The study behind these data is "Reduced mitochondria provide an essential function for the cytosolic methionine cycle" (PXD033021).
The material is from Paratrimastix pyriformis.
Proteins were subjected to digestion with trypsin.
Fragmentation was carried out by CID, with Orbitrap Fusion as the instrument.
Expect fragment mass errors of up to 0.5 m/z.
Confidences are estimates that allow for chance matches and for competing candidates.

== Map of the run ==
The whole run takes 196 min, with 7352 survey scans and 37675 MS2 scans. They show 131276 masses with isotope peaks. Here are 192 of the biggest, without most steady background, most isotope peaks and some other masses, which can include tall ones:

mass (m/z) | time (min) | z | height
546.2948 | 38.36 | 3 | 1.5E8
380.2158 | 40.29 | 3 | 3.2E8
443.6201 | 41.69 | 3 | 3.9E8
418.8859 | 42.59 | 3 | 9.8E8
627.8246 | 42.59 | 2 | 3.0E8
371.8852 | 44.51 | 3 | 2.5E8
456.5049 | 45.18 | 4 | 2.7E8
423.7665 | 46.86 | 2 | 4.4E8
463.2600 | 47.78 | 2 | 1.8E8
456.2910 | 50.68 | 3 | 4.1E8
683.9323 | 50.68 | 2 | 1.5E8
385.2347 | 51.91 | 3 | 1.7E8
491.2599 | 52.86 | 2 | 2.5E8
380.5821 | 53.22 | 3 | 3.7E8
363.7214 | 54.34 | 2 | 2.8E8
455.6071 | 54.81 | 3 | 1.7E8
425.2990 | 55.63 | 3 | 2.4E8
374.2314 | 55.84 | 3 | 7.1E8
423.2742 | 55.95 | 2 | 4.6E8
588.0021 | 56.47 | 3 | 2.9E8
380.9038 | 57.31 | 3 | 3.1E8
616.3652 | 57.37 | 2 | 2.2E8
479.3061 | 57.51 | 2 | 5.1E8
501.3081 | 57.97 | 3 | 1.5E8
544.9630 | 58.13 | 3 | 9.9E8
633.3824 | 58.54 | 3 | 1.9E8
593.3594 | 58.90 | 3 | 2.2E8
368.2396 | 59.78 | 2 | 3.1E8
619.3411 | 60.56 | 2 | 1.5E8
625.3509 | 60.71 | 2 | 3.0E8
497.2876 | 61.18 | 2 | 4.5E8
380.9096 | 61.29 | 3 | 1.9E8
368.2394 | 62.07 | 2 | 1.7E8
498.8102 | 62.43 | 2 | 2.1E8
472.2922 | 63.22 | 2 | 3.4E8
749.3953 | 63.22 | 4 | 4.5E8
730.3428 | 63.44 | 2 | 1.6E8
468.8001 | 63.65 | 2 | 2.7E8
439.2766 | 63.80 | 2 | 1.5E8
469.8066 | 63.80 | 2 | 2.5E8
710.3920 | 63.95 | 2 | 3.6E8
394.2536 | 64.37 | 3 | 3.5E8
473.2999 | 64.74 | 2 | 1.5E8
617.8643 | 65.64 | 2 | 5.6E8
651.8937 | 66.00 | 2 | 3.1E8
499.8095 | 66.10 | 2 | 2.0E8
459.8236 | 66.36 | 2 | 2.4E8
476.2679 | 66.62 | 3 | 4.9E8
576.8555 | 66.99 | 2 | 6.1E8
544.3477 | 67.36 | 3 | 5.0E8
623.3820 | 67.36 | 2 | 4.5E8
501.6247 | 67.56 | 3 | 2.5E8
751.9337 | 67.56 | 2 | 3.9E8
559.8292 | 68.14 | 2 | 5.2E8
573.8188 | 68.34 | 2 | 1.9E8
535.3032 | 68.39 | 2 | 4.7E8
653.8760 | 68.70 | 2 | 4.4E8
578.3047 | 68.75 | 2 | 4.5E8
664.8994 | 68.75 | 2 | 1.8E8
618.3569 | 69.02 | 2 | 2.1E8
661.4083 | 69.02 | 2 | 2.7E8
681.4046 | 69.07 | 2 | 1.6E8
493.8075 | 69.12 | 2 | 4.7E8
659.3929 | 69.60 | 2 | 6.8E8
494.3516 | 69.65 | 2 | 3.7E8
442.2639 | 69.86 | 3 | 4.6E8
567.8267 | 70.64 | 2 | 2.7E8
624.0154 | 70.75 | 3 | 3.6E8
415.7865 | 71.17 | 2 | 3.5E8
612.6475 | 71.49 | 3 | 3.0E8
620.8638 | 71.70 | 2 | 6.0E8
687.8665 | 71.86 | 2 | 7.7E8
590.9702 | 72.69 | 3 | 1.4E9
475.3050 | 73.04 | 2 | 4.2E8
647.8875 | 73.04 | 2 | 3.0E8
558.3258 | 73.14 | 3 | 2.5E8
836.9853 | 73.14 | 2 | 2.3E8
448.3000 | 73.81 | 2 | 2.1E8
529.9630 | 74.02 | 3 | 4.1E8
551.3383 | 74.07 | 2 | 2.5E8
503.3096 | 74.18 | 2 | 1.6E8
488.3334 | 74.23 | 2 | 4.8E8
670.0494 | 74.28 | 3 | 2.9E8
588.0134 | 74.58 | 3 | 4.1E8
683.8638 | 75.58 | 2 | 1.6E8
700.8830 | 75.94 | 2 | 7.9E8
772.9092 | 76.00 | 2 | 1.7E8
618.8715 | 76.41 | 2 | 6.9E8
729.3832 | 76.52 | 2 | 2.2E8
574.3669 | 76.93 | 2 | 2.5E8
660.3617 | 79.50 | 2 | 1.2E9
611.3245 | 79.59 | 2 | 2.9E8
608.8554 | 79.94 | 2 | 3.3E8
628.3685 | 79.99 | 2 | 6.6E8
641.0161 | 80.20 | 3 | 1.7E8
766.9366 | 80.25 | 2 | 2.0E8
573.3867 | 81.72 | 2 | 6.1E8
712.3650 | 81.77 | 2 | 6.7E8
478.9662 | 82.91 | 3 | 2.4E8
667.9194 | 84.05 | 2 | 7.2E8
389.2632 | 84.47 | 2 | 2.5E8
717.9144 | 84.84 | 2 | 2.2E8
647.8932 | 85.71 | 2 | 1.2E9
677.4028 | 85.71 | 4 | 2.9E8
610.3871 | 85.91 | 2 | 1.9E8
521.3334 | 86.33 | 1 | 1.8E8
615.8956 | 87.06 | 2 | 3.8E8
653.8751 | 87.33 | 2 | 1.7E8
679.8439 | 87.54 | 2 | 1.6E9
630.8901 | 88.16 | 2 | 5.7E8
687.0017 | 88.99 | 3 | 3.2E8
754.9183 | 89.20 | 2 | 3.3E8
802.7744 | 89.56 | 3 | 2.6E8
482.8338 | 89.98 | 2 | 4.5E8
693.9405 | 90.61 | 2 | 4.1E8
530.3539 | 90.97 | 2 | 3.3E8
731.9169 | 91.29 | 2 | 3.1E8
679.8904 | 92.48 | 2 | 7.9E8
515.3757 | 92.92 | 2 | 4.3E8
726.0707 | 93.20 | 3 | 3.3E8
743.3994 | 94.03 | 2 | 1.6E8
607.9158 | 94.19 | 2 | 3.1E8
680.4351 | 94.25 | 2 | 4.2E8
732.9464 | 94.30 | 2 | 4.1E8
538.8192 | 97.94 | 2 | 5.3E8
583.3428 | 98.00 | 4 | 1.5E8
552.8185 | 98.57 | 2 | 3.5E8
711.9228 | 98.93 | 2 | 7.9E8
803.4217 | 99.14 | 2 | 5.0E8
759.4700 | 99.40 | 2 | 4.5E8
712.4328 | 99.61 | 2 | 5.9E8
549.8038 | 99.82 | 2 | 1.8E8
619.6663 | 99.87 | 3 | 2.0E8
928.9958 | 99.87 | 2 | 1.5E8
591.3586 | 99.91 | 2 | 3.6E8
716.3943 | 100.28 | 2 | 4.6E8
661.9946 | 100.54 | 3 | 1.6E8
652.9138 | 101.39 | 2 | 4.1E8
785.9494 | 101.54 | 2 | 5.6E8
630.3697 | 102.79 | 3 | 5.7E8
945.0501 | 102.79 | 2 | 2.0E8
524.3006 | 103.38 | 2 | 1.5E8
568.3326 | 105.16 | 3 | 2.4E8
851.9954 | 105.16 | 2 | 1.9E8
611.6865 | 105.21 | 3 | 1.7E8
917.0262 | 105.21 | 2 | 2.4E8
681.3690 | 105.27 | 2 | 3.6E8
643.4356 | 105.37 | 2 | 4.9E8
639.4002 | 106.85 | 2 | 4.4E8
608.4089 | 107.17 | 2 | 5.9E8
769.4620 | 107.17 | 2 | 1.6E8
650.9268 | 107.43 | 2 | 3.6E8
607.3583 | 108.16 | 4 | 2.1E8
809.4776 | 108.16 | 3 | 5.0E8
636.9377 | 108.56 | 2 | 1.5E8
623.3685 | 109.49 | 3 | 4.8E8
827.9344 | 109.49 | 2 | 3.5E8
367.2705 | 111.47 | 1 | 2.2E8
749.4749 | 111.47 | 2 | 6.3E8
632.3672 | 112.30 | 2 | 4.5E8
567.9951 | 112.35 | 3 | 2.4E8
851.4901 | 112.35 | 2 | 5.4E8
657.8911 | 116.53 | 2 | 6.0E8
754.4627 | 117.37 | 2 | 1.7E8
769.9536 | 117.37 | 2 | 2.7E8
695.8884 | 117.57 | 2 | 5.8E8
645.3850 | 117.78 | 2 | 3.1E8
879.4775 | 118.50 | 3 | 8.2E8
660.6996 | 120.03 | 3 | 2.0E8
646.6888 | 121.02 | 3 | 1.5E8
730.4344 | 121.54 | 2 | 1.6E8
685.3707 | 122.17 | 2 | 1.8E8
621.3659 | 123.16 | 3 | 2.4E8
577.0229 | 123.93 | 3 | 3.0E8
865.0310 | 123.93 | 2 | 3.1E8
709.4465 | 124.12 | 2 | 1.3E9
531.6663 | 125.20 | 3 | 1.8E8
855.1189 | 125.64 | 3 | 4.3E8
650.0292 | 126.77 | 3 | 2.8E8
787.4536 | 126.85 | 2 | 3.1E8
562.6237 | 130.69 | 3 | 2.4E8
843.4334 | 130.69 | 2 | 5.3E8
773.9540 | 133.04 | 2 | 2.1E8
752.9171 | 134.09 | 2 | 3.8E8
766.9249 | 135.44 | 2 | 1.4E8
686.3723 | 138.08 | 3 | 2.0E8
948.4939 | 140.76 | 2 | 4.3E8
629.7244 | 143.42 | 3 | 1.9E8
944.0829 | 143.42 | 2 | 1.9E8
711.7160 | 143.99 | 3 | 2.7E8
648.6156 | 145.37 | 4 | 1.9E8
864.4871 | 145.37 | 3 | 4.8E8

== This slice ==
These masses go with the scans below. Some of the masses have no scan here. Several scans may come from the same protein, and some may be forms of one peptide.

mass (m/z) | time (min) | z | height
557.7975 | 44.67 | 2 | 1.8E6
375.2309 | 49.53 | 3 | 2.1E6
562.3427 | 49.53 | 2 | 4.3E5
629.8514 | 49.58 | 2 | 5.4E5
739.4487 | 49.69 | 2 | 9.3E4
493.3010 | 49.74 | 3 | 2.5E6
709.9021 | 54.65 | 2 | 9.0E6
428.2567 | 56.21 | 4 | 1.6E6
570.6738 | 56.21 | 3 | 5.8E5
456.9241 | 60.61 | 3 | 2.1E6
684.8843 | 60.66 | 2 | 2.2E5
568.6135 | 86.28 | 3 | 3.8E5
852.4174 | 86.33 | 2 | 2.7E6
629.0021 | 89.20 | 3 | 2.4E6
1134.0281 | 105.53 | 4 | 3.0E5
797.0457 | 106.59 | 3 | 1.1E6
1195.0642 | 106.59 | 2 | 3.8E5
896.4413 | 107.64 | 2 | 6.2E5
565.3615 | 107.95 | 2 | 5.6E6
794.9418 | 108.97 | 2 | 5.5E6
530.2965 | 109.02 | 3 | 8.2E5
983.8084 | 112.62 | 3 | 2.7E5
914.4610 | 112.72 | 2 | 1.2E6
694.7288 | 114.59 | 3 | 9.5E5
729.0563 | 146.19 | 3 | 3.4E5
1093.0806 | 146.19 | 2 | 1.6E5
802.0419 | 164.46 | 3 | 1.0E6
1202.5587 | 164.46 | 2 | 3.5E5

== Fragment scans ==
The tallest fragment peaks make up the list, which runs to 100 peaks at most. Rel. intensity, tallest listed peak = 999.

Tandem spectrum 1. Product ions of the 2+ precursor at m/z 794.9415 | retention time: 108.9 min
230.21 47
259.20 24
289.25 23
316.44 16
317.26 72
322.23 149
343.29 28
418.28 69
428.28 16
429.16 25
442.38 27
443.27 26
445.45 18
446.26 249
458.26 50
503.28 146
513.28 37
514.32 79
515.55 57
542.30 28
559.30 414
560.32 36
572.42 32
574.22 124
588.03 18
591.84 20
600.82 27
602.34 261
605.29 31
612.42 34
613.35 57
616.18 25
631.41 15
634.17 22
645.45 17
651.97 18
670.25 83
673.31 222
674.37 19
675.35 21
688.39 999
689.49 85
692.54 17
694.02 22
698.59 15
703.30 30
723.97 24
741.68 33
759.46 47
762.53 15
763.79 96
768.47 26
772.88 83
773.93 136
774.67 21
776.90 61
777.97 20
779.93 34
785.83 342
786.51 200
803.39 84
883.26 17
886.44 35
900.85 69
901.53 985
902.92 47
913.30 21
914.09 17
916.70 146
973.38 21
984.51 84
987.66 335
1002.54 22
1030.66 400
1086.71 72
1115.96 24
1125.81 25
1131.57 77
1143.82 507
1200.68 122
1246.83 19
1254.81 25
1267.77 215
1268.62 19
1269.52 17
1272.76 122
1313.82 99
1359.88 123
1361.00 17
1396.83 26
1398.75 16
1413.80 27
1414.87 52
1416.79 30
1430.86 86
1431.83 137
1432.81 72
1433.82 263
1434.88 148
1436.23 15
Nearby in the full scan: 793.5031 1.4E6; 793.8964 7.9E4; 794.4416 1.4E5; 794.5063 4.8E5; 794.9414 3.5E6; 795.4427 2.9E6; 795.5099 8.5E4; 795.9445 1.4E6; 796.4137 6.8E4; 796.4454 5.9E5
Proposed peptide: (+229.16)-SEGVALDELGLTR (confidence 0.99)
Protein: DNA-directed RNA polymerases I, II, and III subunit RPABC5 (PAPYR_962, A0ABQ8UX56)
Peak labels: y2-NH3 at 259.20; a1 at 289.25; b1 at 317.26; a2 at 418.28; b2 or y4 at 446.26; b3 at 503.28; y5-NH3 at 542.30; y5 at 559.30; y5 isotope at 560.32; a4 at 574.22; b4 at 602.34; b5 at 673.31; b5 isotope at 674.37; y6 at 688.39; y6 isotope at 689.49; b6-H2O at 768.47; parent-H2O++ at 785.83; y7 at 803.39; b7 at 901.53; y8 at 916.70; y9 at 987.66; a8 at 1002.54; b8 at 1030.66; y10 at 1086.71; y11 at 1143.82; b10 at 1200.68; y12-H2O at 1254.81; y12 at 1272.76; b11 at 1313.82; b12-H2O at 1396.83; b12 at 1414.87

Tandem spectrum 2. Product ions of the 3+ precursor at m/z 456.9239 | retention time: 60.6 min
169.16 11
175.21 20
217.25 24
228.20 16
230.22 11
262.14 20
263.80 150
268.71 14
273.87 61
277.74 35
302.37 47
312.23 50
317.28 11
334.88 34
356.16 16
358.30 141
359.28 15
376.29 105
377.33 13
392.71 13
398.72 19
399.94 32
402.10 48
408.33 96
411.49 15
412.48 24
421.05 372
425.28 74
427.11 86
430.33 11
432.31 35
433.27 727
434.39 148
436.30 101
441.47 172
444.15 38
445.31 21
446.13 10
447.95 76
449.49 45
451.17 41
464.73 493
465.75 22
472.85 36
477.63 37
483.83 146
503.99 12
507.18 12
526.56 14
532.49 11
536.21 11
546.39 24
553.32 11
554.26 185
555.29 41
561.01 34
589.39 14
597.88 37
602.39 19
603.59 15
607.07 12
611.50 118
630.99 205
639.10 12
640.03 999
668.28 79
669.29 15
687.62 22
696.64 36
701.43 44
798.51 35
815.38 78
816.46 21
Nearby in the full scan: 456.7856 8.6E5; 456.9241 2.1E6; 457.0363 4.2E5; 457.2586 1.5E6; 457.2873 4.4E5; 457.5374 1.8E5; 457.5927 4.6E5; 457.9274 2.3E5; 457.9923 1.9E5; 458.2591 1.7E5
Proposed peptide: (+229.16)-QPVFNEIHR (confidence 0.99)
Protein: Arsenite methyltransferase (PAPYR_6075, A0ABQ8UL97)
Peak labels: y2 at 312.23; y5++ at 334.88; b1 at 358.30; b1 isotope at 359.28; y6++ or b5++ at 408.33; y3 at 425.28; b6++ at 472.85; y4 or b3 at 554.26; b8++ at 597.88; y5 at 668.28; y5 isotope at 669.29; b4 at 701.43

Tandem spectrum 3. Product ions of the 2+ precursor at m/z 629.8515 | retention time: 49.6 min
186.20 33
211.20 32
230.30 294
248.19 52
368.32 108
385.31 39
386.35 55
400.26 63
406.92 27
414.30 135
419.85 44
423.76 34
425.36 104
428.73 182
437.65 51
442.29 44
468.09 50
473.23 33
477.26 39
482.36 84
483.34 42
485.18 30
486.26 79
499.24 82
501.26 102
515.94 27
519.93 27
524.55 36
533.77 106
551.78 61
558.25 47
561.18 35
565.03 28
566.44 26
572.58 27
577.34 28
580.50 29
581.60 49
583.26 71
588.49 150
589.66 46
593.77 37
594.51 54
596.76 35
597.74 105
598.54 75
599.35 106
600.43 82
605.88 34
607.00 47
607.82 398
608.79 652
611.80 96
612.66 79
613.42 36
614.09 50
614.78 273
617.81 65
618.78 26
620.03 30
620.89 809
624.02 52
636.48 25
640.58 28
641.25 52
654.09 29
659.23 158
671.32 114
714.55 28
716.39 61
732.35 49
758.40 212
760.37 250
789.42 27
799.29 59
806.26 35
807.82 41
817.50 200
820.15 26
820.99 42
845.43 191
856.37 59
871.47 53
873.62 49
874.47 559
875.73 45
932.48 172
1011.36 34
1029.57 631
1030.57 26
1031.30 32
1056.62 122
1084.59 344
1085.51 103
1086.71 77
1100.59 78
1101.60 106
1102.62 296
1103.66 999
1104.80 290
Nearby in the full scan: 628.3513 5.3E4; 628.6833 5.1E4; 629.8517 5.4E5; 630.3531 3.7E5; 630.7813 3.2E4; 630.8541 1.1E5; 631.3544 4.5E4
Proposed peptide: (+229.16)-PSSSATGGPLR (confidence 0.99)
Protein: F-box domain-containing protein (PAPYR_8922, A0ABQ8U9N6)
Peak labels: y3-NH3 at 368.32; y3 at 385.31; a2 at 386.35; b2 at 414.30; y4 at 442.29; a3 at 473.23; y5-NH3 at 482.36; y5 at 499.24; b3 at 501.26; b4 at 588.49; b4 isotope at 589.66; parent-H2O++ at 620.89; b5-H2O at 641.25; b5 at 659.23; y7 at 671.32; y8 at 758.40; b6 at 760.37; a7 at 789.42; b7 at 817.50; y9 at 845.43; b8-H2O at 856.37; b8 at 874.47; y10 at 932.48; a10 at 1056.62; b10 at 1084.59; b10 isotope at 1085.51

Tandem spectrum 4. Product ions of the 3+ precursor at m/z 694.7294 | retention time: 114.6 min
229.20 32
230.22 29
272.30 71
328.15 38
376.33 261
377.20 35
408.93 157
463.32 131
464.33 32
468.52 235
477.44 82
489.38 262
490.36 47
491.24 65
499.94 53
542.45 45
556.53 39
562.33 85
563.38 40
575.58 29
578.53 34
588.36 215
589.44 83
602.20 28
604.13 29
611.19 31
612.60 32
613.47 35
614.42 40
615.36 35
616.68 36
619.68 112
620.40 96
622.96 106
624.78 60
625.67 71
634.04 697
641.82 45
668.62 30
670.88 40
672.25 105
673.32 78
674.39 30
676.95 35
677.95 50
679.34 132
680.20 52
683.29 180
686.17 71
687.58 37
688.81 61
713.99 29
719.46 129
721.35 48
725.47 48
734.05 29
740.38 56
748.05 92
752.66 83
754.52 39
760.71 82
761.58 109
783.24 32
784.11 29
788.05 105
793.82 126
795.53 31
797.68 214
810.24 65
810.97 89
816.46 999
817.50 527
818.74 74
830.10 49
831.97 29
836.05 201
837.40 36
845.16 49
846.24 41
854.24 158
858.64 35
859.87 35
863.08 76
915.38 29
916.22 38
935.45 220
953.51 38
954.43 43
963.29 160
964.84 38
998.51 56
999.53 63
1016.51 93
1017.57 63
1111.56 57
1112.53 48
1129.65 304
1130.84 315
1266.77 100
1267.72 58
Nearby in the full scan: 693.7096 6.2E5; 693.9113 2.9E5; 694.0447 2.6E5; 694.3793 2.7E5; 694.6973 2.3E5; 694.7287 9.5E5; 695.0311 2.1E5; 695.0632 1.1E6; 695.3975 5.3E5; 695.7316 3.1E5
Proposed peptide: (+229.16)-QWQWGTIHPMVIK(+229.16) (confidence 0.99)
Protein: Ubiquitinyl hydrolase 1 (PAPYR_10523, A0ABQ8U5S1)
Peak labels: y1 at 376.33; y1 isotope at 377.20; y5++ or y9+++ at 408.93; y6++ at 477.44; y2 at 489.38; y2 isotope at 490.36; y3 at 588.36; y3 isotope at 589.44; b8++ at 634.04; b3 at 672.25; y4 at 719.46; b10++ at 748.05; b11++ at 797.68; y5 at 816.46; y5 isotope at 817.50; b12++ or y12-H2O++ at 854.24; y12++ at 863.08; b5 at 915.38; y6 at 953.51; b6 at 1016.51; b6 isotope at 1017.57; b7 at 1129.65; b8 at 1266.77; b8 isotope at 1267.72

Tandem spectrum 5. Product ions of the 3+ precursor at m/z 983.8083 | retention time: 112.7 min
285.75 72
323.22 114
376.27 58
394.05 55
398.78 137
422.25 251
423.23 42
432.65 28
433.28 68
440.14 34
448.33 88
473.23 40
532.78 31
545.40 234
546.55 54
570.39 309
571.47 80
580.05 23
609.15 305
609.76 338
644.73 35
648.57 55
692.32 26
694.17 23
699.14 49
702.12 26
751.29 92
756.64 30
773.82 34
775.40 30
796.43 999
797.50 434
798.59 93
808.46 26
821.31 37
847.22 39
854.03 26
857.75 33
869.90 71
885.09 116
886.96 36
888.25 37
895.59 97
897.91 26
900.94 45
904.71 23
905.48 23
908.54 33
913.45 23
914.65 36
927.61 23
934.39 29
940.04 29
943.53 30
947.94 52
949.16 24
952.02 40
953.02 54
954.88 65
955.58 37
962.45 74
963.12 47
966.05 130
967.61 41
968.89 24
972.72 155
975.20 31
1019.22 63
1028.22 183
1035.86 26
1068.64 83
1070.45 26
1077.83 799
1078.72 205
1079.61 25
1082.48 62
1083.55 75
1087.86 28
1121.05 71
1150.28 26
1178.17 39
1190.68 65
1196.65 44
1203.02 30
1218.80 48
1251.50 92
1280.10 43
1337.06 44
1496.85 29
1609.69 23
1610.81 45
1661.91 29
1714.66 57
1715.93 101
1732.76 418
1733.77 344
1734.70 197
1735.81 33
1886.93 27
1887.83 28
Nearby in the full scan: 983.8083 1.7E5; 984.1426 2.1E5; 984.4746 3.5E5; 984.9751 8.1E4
Proposed peptide: (+229.16)-AMIPEGEEDDDDDAPGPAVPEPPK(+229.16) (confidence 0.99)
Protein: F-box domain-containing protein (PAPYR_8922, A0ABQ8U9N6)
Peak labels: y3++ at 285.75; y1 at 376.27; y5++ at 398.78; y6++ at 448.33; b3 at 545.40; b3 isotope at 546.55; y3 at 570.39; y3 isotope at 571.47; y10++ at 609.76; b12++ at 773.82; y5 at 796.43; y5 isotope at 797.50; y6 at 895.59; b18++ at 1028.22; b19-H2O++ or b8-H2O at 1068.64; b19++ at 1077.83; b21++ at 1190.68; y21++ at 1203.02; b14 at 1732.76; b14 isotope at 1733.77; b16 at 1886.93; b16 isotope at 1887.83

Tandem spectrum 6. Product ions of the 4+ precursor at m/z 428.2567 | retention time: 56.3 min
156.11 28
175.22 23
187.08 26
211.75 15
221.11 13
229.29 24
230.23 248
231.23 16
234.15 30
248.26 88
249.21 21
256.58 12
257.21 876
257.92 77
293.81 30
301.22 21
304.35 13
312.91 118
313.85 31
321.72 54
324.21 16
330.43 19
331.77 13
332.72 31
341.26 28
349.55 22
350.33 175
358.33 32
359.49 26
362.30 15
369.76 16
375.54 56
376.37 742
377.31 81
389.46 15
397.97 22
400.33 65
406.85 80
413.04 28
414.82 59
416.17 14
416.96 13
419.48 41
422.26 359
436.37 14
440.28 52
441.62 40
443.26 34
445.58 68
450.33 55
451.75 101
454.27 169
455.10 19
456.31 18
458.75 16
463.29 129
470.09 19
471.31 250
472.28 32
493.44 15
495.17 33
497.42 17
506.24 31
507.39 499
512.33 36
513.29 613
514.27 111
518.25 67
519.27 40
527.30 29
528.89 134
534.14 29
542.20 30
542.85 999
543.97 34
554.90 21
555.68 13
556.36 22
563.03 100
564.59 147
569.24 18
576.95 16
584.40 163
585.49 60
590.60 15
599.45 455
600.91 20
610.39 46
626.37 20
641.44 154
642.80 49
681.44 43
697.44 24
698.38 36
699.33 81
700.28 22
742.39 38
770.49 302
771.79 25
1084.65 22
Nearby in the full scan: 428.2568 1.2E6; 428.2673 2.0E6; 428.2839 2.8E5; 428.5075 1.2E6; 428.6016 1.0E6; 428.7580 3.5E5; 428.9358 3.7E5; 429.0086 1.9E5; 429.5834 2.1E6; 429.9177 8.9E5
Proposed peptide: (+229.16)-RAELEANALHK(+229.16) (confidence 0.99)
Protein: Uncharacterized protein (PAPYR_3364, A0ABQ8UUE1)
Peak labels: y2++ at 257.21; b4++ at 350.33; y1 at 376.37; y1 isotope at 377.31; b5++ at 414.82; b6++ at 450.33; y7++ at 506.24; b7++ at 507.39; y2 at 513.29; y2 isotope at 514.27; b8++ at 542.85; y8++ at 563.03; b9++ at 599.45; y3 at 626.37; b4-H2O at 681.44; y4 at 697.44; b4 at 699.33; b4 isotope at 700.28; b8 at 1084.65

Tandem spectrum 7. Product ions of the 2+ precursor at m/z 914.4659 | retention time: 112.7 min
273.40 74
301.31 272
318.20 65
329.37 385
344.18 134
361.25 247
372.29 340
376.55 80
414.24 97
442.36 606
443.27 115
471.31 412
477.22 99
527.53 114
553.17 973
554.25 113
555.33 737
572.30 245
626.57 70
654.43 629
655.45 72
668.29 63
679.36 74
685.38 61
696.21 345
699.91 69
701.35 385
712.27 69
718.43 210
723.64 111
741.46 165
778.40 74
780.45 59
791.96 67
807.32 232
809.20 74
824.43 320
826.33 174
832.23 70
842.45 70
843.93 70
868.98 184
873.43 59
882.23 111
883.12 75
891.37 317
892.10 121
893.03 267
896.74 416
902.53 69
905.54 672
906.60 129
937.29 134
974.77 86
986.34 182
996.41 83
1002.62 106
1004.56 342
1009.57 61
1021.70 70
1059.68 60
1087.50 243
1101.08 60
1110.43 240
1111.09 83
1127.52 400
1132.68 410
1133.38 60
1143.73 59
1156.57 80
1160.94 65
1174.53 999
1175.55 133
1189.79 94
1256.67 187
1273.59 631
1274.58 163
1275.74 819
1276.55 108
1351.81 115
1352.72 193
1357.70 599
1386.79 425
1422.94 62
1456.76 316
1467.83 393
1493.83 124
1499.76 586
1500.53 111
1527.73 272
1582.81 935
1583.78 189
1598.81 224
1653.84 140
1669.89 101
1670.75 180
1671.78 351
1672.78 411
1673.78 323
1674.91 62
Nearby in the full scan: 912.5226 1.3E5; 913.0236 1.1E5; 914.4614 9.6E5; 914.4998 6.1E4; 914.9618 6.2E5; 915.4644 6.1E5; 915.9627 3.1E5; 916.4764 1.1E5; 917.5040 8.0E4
Proposed peptide: (+229.16)-VLLVSTC(+57.02)GTDFAC(+57.02)R (confidence 0.99)
Protein: DNA mismatch repair protein MutS (PAPYR_760, A0ABQ8UV48)
Peak labels: a1 at 301.31; y2-NH3 at 318.20; b1 at 329.37; b2 at 442.36; b2 isotope at 443.27; a3 at 527.53; y4 at 553.17; y4 isotope at 554.25; b3 at 555.33; a4 at 626.57; b4 at 654.43; b4 isotope at 655.45; y5 at 668.29; b5-H2O at 723.64; b5 or y13-H2O++ at 741.46; y7 at 826.33; parent-H2O++ at 905.54; y8 at 986.34; b7 at 1002.62; b8 at 1059.68; y9 at 1087.50; y10-H2O at 1156.57; y10 at 1174.53; y10 isotope at 1175.55; y11 at 1273.59; y11 isotope at 1274.58; b10 at 1275.74; b10 isotope at 1276.55; y12 at 1386.79; b11 at 1422.94; b12 at 1493.83; y13 at 1499.76; b13 at 1653.84

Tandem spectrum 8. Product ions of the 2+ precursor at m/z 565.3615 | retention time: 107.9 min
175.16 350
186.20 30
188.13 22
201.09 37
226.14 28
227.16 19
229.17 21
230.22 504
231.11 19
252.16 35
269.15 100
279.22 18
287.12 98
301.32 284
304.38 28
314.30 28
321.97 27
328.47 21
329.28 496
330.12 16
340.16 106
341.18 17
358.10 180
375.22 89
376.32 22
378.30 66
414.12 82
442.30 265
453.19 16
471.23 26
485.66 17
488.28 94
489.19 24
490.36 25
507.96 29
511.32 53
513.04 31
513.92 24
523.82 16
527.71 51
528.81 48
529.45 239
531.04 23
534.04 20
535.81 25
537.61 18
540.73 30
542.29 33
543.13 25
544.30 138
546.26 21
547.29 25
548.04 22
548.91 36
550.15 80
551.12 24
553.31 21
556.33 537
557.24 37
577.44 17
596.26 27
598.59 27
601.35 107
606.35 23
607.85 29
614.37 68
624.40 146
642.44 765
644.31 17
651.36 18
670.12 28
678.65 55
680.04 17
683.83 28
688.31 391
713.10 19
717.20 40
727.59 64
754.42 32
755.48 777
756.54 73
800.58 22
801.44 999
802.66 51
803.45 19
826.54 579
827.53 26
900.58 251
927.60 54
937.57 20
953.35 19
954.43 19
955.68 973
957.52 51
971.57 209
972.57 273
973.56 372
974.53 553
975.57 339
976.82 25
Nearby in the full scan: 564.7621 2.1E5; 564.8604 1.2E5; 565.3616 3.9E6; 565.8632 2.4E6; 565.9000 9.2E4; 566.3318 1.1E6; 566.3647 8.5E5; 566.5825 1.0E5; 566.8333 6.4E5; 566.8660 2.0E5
Proposed peptide: (+229.16)-VLSLIAER (confidence 0.99)
Protein: Arsenite methyltransferase (PAPYR_6075, A0ABQ8UL97)
Peak labels: y1 at 175.16; y2-NH3 at 287.12; a1 or y5++ at 301.32; b1 at 329.28; y3-NH3 at 358.10; y3 at 375.22; y3 isotope at 376.32; b2 at 442.30; y4-NH3 at 471.23; y4 at 488.28; y4 isotope at 489.19; b3-H2O at 511.32; b3 at 529.45; parent-H2O++ at 556.33; y5 at 601.35; b4-H2O at 624.40; b4 at 642.44; y6 at 688.31; b5 at 755.48; b5 isotope at 756.54; y7 at 801.44; b6 at 826.54; b6 isotope at 827.53; a7 at 927.60; b7-H2O at 937.57; b7 at 955.68

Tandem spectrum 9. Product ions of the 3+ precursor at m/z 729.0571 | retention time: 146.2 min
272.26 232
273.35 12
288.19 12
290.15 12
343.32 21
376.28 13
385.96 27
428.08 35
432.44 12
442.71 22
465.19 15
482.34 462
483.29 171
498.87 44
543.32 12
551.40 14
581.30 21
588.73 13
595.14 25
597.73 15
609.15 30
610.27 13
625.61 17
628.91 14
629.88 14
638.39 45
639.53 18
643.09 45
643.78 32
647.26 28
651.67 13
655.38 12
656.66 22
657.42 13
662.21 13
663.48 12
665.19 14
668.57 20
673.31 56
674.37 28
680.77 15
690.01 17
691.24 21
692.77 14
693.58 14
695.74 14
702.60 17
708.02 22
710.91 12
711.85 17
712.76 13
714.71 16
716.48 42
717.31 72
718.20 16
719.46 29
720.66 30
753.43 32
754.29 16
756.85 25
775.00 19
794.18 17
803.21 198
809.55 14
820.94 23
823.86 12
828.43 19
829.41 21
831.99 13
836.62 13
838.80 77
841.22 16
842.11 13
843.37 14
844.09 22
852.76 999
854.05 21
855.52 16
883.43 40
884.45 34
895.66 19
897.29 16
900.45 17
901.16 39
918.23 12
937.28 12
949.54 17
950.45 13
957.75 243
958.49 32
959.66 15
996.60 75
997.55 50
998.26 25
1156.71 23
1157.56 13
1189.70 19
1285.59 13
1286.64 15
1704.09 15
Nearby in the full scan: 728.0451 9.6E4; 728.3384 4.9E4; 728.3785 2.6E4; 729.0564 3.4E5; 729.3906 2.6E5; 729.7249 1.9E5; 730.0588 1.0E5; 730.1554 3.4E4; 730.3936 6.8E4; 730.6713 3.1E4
Proposed peptide: (+229.16)-ISENPILC(+57.02)EFDGVPIPR (confidence 0.99)
Protein: DNA mismatch repair protein MutS (PAPYR_760, A0ABQ8UV48)
Peak labels: y2 at 272.26; b1 at 343.32; y4 at 482.34; y4 isotope at 483.29; y5 at 581.30; y6 at 638.39; y6 isotope at 639.53; b4 at 673.31; b4 isotope at 674.37; b10-H2O++ at 708.02; y13++ at 756.85; b12++ at 803.21; b13++ at 852.76; b14++ at 901.16; b15++ at 957.75; b7 at 996.60; b7 isotope at 997.55; b8 at 1156.71; b8 isotope at 1157.56

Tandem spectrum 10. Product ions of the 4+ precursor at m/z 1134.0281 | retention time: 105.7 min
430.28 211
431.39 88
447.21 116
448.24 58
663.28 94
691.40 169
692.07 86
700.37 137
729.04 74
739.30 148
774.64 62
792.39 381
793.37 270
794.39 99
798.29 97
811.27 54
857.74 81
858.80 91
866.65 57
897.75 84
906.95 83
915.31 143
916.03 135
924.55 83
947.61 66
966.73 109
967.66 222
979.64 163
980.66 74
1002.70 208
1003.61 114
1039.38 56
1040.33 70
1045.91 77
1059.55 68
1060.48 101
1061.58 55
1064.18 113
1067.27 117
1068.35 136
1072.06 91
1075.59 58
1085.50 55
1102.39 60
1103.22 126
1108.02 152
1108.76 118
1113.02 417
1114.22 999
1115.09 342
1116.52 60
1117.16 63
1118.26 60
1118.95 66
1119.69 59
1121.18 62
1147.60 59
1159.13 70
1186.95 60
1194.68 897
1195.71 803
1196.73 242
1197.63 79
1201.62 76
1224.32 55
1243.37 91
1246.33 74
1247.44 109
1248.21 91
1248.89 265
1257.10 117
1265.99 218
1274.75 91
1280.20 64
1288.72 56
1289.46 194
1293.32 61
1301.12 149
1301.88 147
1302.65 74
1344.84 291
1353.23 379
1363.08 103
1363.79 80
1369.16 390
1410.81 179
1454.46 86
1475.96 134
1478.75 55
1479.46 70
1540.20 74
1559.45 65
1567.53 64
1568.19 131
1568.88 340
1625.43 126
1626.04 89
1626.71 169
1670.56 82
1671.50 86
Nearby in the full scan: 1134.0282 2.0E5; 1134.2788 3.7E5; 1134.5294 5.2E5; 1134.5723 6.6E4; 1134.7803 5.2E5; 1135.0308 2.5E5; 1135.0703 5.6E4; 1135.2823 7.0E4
Proposed peptide: (+229.16)-GC(+57.02)PFTPGNSHDGEEDQWEQEAPTTRPADGPLEVGPDGVVR (confidence 0.99)
Protein: Uncharacterized protein (PAPYR_3364, A0ABQ8UUE1)
Peak labels: y4 at 430.28; b2 at 447.21; b4 at 691.40; b11++ at 700.37; b12++ at 729.04; b5 at 792.39; y8 at 798.29; b15++ at 915.31; b16++ at 979.64; y20++ at 1002.70; b8 at 1060.48; b8 isotope at 1061.58; y21++ at 1067.27; b28+++ at 1114.22; b9 at 1147.60; y12 at 1194.68; b20++ at 1265.99; y24++ at 1288.72; b21++ at 1301.12; y14-NH3 at 1363.79; y29++ or b26-H2O++ at 1568.19; y30++ at 1625.43; b28++ at 1670.56

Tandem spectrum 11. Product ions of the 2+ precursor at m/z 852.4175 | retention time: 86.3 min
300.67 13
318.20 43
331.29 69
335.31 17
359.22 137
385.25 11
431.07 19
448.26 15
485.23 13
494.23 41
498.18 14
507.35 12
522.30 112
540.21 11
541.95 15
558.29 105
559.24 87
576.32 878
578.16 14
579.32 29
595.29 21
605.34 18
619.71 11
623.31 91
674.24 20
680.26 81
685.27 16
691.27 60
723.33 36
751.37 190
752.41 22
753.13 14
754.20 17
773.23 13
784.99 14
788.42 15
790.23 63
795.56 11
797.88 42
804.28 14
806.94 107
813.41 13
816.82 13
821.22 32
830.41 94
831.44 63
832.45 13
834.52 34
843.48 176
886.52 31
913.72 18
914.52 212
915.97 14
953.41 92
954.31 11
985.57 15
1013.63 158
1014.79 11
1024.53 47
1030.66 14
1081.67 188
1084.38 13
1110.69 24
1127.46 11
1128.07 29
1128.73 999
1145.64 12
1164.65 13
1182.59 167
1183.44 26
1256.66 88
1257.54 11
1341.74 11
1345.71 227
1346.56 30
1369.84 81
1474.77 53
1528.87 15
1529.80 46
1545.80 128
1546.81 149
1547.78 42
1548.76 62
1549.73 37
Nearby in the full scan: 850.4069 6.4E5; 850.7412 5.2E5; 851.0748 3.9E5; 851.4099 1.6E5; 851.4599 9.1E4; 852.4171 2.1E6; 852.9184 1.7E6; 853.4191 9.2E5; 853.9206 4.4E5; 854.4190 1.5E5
Proposed peptide: (+229.16)-EYTGAYVDQLC(+57.02)R (confidence 0.99)
Protein: Ubiquitinyl hydrolase 1 (PAPYR_10523, A0ABQ8U5S1)
Peak labels: y2-NH3 at 318.20; a1 at 331.29; b1 at 359.22; a2 at 494.23; b2 at 522.30; y4-H2O at 558.29; y4 at 576.32; a3 at 595.29; b3 at 623.31; y5-NH3 at 674.24; b4 at 680.26; y5 at 691.27; a5 at 723.33; b5 at 751.37; b5 isotope at 752.41; y6 at 790.23; parent-H2O++ at 843.48; a6 at 886.52; b6 at 914.52; y7 at 953.41; y7 isotope at 954.31; b7 at 1013.63; b7 isotope at 1014.79; y8 at 1024.53; y9 at 1081.67; b8-H2O at 1110.69; b8 at 1128.73; y10 at 1182.59; y10 isotope at 1183.44; b9 at 1256.66; b9 isotope at 1257.54; y11 at 1345.71; y11 isotope at 1346.56; b10 at 1369.84; b11 at 1529.80

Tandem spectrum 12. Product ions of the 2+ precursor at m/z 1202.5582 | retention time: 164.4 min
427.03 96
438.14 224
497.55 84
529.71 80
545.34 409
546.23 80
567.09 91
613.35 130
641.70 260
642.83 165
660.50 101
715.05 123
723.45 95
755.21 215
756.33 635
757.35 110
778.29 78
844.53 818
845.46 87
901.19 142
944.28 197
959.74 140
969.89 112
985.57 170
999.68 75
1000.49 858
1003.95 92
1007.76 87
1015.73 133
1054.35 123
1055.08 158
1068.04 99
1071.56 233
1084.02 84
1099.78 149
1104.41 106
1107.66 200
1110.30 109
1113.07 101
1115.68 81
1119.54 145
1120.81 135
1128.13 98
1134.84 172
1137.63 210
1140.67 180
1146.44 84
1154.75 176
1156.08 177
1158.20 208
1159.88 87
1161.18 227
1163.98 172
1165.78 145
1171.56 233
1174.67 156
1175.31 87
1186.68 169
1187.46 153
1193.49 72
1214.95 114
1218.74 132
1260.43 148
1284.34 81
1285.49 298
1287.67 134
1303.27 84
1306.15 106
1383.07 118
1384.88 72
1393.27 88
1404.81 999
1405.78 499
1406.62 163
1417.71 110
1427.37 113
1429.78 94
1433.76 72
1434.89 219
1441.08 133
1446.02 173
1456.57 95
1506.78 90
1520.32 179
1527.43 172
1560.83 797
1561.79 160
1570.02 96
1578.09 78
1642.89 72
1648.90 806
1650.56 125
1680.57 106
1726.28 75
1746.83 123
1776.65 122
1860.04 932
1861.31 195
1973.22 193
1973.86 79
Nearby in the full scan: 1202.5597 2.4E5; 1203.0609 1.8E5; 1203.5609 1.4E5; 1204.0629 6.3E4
Proposed peptide: (+229.16)-AGPGEDEDWVC(+57.02)DLADIWAR (confidence 0.99)
Protein: Uncharacterized protein (PAPYR_3364, A0ABQ8UUE1)
Peak labels: y4 at 545.34; y4 isotope at 546.23; a5 at 613.35; b5 at 641.70; y5 at 660.50; b6 at 756.33; b6 isotope at 757.35; y7 at 844.53; y7 isotope at 845.46; y8 at 959.74; b8 at 1000.49; y9 at 1119.54; b9 at 1186.68; parent-H2O++ at 1193.49; y10 at 1218.74; y11 at 1404.81; y11 isotope at 1405.78; b12 at 1560.83; b12 isotope at 1561.79; y13 at 1648.90; y14-NH3 at 1746.83; b15 at 1860.04

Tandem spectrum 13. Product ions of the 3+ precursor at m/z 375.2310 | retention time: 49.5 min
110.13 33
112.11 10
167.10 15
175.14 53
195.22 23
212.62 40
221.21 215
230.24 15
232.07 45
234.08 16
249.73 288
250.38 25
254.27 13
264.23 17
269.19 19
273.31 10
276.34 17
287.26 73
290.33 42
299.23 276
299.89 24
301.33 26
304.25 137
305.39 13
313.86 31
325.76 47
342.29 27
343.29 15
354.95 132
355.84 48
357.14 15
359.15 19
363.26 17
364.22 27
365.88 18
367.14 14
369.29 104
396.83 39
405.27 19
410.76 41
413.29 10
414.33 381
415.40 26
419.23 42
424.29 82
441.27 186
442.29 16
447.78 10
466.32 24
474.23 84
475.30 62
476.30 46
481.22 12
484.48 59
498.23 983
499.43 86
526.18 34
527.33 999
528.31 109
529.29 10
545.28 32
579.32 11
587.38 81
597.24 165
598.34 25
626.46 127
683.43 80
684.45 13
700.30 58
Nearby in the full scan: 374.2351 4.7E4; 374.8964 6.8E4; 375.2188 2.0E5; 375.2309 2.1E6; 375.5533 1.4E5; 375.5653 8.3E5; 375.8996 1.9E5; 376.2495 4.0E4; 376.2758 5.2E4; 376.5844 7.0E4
Proposed peptide: (+229.16)-ALLVGHER (confidence 0.99)
Protein: F-box domain-containing protein (PAPYR_8922, A0ABQ8U9N6)
Peak labels: immonium H at 110.13; y1 at 175.14; y3++ at 221.21; y4++ at 249.73; y5++ at 299.23; b1 at 301.33; y2 at 304.25; b4++ at 313.86; b5++ at 342.29; parent-H2O+++ at 369.29; b6++ at 410.76; b2 at 414.33; b2 isotope at 415.40; y3-NH3 at 424.29; y3 at 441.27; y3 isotope at 442.29; y4 at 498.23; b3 at 527.33; b3 isotope at 528.31; y5 at 597.24; y5 isotope at 598.34; b4 at 626.46; b5 at 683.43; b5 isotope at 684.45

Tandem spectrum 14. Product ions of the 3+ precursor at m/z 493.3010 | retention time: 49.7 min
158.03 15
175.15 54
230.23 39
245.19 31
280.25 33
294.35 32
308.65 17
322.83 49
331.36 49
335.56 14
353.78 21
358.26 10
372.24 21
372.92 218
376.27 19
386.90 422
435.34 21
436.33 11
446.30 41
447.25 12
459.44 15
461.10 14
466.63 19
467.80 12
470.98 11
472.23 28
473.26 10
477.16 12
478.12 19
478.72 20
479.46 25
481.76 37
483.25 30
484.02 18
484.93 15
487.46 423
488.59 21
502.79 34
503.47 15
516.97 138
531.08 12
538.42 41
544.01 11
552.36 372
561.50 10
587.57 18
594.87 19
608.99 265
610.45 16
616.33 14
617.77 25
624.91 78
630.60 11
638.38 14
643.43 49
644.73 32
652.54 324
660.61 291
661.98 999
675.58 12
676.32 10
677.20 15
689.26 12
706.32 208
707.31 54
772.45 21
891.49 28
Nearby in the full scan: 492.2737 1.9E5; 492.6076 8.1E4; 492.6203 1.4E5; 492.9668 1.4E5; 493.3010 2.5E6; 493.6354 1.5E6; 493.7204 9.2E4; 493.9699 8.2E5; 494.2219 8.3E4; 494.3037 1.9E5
Proposed peptide: (+229.16)-K(+229.16)GQPYAISR (confidence 0.99)
Protein: DNA mismatch repair protein MutS (PAPYR_760, A0ABQ8UV48)
Peak labels: y1 at 175.15; y2-NH3 at 245.19; b1++ at 294.35; b2++ at 322.83; y6++ at 353.78; b3++ at 386.90; b4++ at 435.34; parent-H2O+++ at 487.46; b5++ at 516.97; b6++ at 552.36; b7++ at 608.99; b8-H2O++ at 643.43; b8++ at 652.54; y6 at 706.32; y6 isotope at 707.31; b3 at 772.45; y8 at 891.49

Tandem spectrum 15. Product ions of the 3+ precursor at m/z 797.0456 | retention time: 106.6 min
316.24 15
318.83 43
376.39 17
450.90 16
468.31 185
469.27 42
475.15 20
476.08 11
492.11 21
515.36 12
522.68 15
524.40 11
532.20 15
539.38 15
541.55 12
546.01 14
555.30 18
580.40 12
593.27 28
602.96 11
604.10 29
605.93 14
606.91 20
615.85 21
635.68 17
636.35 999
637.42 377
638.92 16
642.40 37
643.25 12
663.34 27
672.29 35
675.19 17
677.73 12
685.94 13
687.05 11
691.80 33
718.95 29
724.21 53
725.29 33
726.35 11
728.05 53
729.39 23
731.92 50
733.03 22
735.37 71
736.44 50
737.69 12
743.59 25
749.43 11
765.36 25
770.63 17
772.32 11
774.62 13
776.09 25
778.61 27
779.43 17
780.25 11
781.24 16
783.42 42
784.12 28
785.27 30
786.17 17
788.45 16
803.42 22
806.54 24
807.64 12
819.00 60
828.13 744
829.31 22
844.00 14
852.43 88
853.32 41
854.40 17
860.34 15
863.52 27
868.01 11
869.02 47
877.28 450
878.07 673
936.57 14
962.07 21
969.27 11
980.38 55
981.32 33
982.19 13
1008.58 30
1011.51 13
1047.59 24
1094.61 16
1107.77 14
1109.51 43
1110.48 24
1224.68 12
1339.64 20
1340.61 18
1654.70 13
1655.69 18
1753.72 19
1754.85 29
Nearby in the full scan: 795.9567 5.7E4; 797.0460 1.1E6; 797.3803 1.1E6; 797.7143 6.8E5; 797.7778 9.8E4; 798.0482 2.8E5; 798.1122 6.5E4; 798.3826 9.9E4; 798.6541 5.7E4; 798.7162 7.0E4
Proposed peptide: (+229.16)-FDTMQQEDDDEAVPAPPVR (confidence 0.99)
Protein: F-box domain-containing protein (PAPYR_8922, A0ABQ8U9N6)
Peak labels: y6++ at 318.83; y4 at 468.31; y4 isotope at 469.27; b2 at 492.11; b3 at 593.27; y6 at 636.35; y6 isotope at 637.42; b10-H2O++ at 718.95; b4 at 724.21; y7 at 735.37; b11-H2O++ at 783.42; y8 at 806.54; y8 isotope at 807.64; b12-H2O++ at 819.00; b12++ at 828.13; b5 at 852.43; b5 isotope at 853.32; b13++ at 877.28; b6 at 980.38; b6 isotope at 981.32; b7 at 1109.51; b7 isotope at 1110.48; b9 at 1339.64; b9 isotope at 1340.61; b13 at 1753.72

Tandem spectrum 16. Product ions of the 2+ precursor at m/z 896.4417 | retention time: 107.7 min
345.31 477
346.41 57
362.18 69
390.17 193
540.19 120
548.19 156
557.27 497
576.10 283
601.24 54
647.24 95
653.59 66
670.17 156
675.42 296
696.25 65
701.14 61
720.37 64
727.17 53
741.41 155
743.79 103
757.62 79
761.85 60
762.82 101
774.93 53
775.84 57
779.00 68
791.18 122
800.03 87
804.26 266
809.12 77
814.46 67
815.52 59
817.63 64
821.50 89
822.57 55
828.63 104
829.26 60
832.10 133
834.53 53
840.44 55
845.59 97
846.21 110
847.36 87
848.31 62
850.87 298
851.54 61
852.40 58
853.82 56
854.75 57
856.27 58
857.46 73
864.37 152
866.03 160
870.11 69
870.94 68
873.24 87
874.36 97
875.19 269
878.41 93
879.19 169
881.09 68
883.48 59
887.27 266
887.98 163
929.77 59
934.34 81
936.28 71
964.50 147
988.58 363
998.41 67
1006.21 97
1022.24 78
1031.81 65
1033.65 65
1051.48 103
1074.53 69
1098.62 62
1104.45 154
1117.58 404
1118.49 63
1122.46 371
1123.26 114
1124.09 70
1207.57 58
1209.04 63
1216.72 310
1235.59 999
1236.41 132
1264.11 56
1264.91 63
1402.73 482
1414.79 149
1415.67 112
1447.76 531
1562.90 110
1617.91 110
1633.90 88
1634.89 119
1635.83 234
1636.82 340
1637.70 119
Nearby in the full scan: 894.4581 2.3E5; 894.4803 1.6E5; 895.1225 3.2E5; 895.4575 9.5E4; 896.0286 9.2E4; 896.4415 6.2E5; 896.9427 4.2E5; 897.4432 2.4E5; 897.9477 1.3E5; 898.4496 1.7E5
Proposed peptide: (+229.16)-C(+57.02)WVEC(+57.02)SALPDVAR (confidence 0.99)
Protein: F-box domain-containing protein (PAPYR_8922, A0ABQ8U9N6)
Peak labels: y3 at 345.31; a1 at 362.18; b1 at 390.17; y5-NH3 at 540.19; a2 at 548.19; y5 at 557.27; b2 at 576.10; a3 at 647.24; y6 at 670.17; b3 at 675.42; y7 at 741.41; b4 at 804.26; y8 at 828.63; parent-H2O++ at 887.27; b5 at 964.50; y9 at 988.58; b6-H2O at 1033.65; b6 at 1051.48; b7-H2O at 1104.45; y10 at 1117.58; y10 isotope at 1118.49; b7 at 1122.46; a8 at 1207.57; y11 at 1216.72; b8 at 1235.59; b8 isotope at 1236.41; y12 at 1402.73; b10 at 1447.76; b12 at 1617.91

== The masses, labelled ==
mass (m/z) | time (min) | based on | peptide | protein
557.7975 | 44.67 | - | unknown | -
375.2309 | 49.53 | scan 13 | (+229.16)-ALLVGHER | F-box domain-containing protein (A0ABQ8U9N6)
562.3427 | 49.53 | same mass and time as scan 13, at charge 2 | (+229.16)-ALLVGHER | F-box domain-containing protein (A0ABQ8U9N6)
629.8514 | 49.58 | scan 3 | (+229.16)-PSSSATGGPLR | F-box domain-containing protein (A0ABQ8U9N6)
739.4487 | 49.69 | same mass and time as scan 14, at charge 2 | (+229.16)-K(+229.16)GQPYAISR | DNA mismatch repair protein MutS (A0ABQ8UV48)
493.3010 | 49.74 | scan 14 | (+229.16)-K(+229.16)GQPYAISR | DNA mismatch repair protein MutS (A0ABQ8UV48)
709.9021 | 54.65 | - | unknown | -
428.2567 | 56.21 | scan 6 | (+229.16)-RAELEANALHK(+229.16) | Uncharacterized protein (A0ABQ8UUE1)
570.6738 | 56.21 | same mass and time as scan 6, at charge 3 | (+229.16)-RAELEANALHK(+229.16) | Uncharacterized protein (A0ABQ8UUE1)
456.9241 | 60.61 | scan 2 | (+229.16)-QPVFNEIHR | Arsenite methyltransferase (A0ABQ8UL97)
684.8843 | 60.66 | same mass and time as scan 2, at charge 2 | (+229.16)-QPVFNEIHR | Arsenite methyltransferase (A0ABQ8UL97)
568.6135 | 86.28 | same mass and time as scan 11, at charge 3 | (+229.16)-EYTGAYVDQLC(+57.02)R | Ubiquitinyl hydrolase 1 (A0ABQ8U5S1)
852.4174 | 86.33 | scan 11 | (+229.16)-EYTGAYVDQLC(+57.02)R | Ubiquitinyl hydrolase 1 (A0ABQ8U5S1)
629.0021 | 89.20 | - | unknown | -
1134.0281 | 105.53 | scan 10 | (+229.16)-GC(+57.02)PFTPGNSHDGEEDQWEQEAPTTRPADGPLEVGPDGVVR | Uncharacterized protein (A0ABQ8UUE1)
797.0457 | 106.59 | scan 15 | (+229.16)-FDTMQQEDDDEAVPAPPVR | F-box domain-containing protein (A0ABQ8U9N6)
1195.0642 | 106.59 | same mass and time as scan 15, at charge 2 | (+229.16)-FDTMQQEDDDEAVPAPPVR | F-box domain-containing protein (A0ABQ8U9N6)
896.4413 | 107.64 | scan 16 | (+229.16)-C(+57.02)WVEC(+57.02)SALPDVAR | F-box domain-containing protein (A0ABQ8U9N6)
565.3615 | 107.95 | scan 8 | (+229.16)-VLSLIAER | Arsenite methyltransferase (A0ABQ8UL97)
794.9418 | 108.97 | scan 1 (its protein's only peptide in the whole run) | (+229.16)-SEGVALDELGLTR | DNA-directed RNA polymerases I, II, and III subunit RPABC5 (A0ABQ8UX56) (rests on one peptide)
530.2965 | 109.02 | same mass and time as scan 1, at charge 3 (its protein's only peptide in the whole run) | (+229.16)-SEGVALDELGLTR | DNA-directed RNA polymerases I, II, and III subunit RPABC5 (A0ABQ8UX56) (rests on one peptide)
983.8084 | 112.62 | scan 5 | (+229.16)-AMIPEGEEDDDDDAPGPAVPEPPK(+229.16) | F-box domain-containing protein (A0ABQ8U9N6)
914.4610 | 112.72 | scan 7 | (+229.16)-VLLVSTC(+57.02)GTDFAC(+57.02)R | DNA mismatch repair protein MutS (A0ABQ8UV48)
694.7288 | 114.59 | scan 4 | (+229.16)-QWQWGTIHPMVIK(+229.16) | Ubiquitinyl hydrolase 1 (A0ABQ8U5S1)
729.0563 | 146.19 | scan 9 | (+229.16)-ISENPILC(+57.02)EFDGVPIPR | DNA mismatch repair protein MutS (A0ABQ8UV48)
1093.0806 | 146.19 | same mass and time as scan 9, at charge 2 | (+229.16)-ISENPILC(+57.02)EFDGVPIPR | DNA mismatch repair protein MutS (A0ABQ8UV48)
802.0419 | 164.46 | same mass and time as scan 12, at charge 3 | (+229.16)-AGPGEDEDWVC(+57.02)DLADIWAR | Uncharacterized protein (A0ABQ8UUE1)
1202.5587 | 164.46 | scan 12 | (+229.16)-AGPGEDEDWVC(+57.02)DLADIWAR | Uncharacterized protein (A0ABQ8UUE1)

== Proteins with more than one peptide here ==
- Scans 2 and 8: 2 peptides of Arsenite methyltransferase (PAPYR_6075, A0ABQ8UL97). These scans cover residues 169-177 and 625-632 of its 724 residues.
- Scans 3, 5, 13, 15 and 16: 5 peptides of F-box domain-containing protein (PAPYR_8922, A0ABQ8U9N6). These scans cover residues 490-497, 564-582, 618-641, 669-681 and 796-806 of its 1281 residues.
- Scans 4 and 11: 2 peptides of Ubiquitinyl hydrolase 1 (PAPYR_10523, A0ABQ8U5S1). These scans cover residues 421-432 and 501-513 of its 557 residues.
- Scans 6, 10 and 12: 3 peptides of Uncharacterized protein (PAPYR_3364, A0ABQ8UUE1). These scans cover residues 327-337, 347-386 and 409-427 of its 458 residues.
- Scans 7, 9 and 14: 3 peptides of DNA mismatch repair protein MutS (PAPYR_760, A0ABQ8UV48). These scans cover residues 183-199, 208-221 and 243-251 of its 585 residues.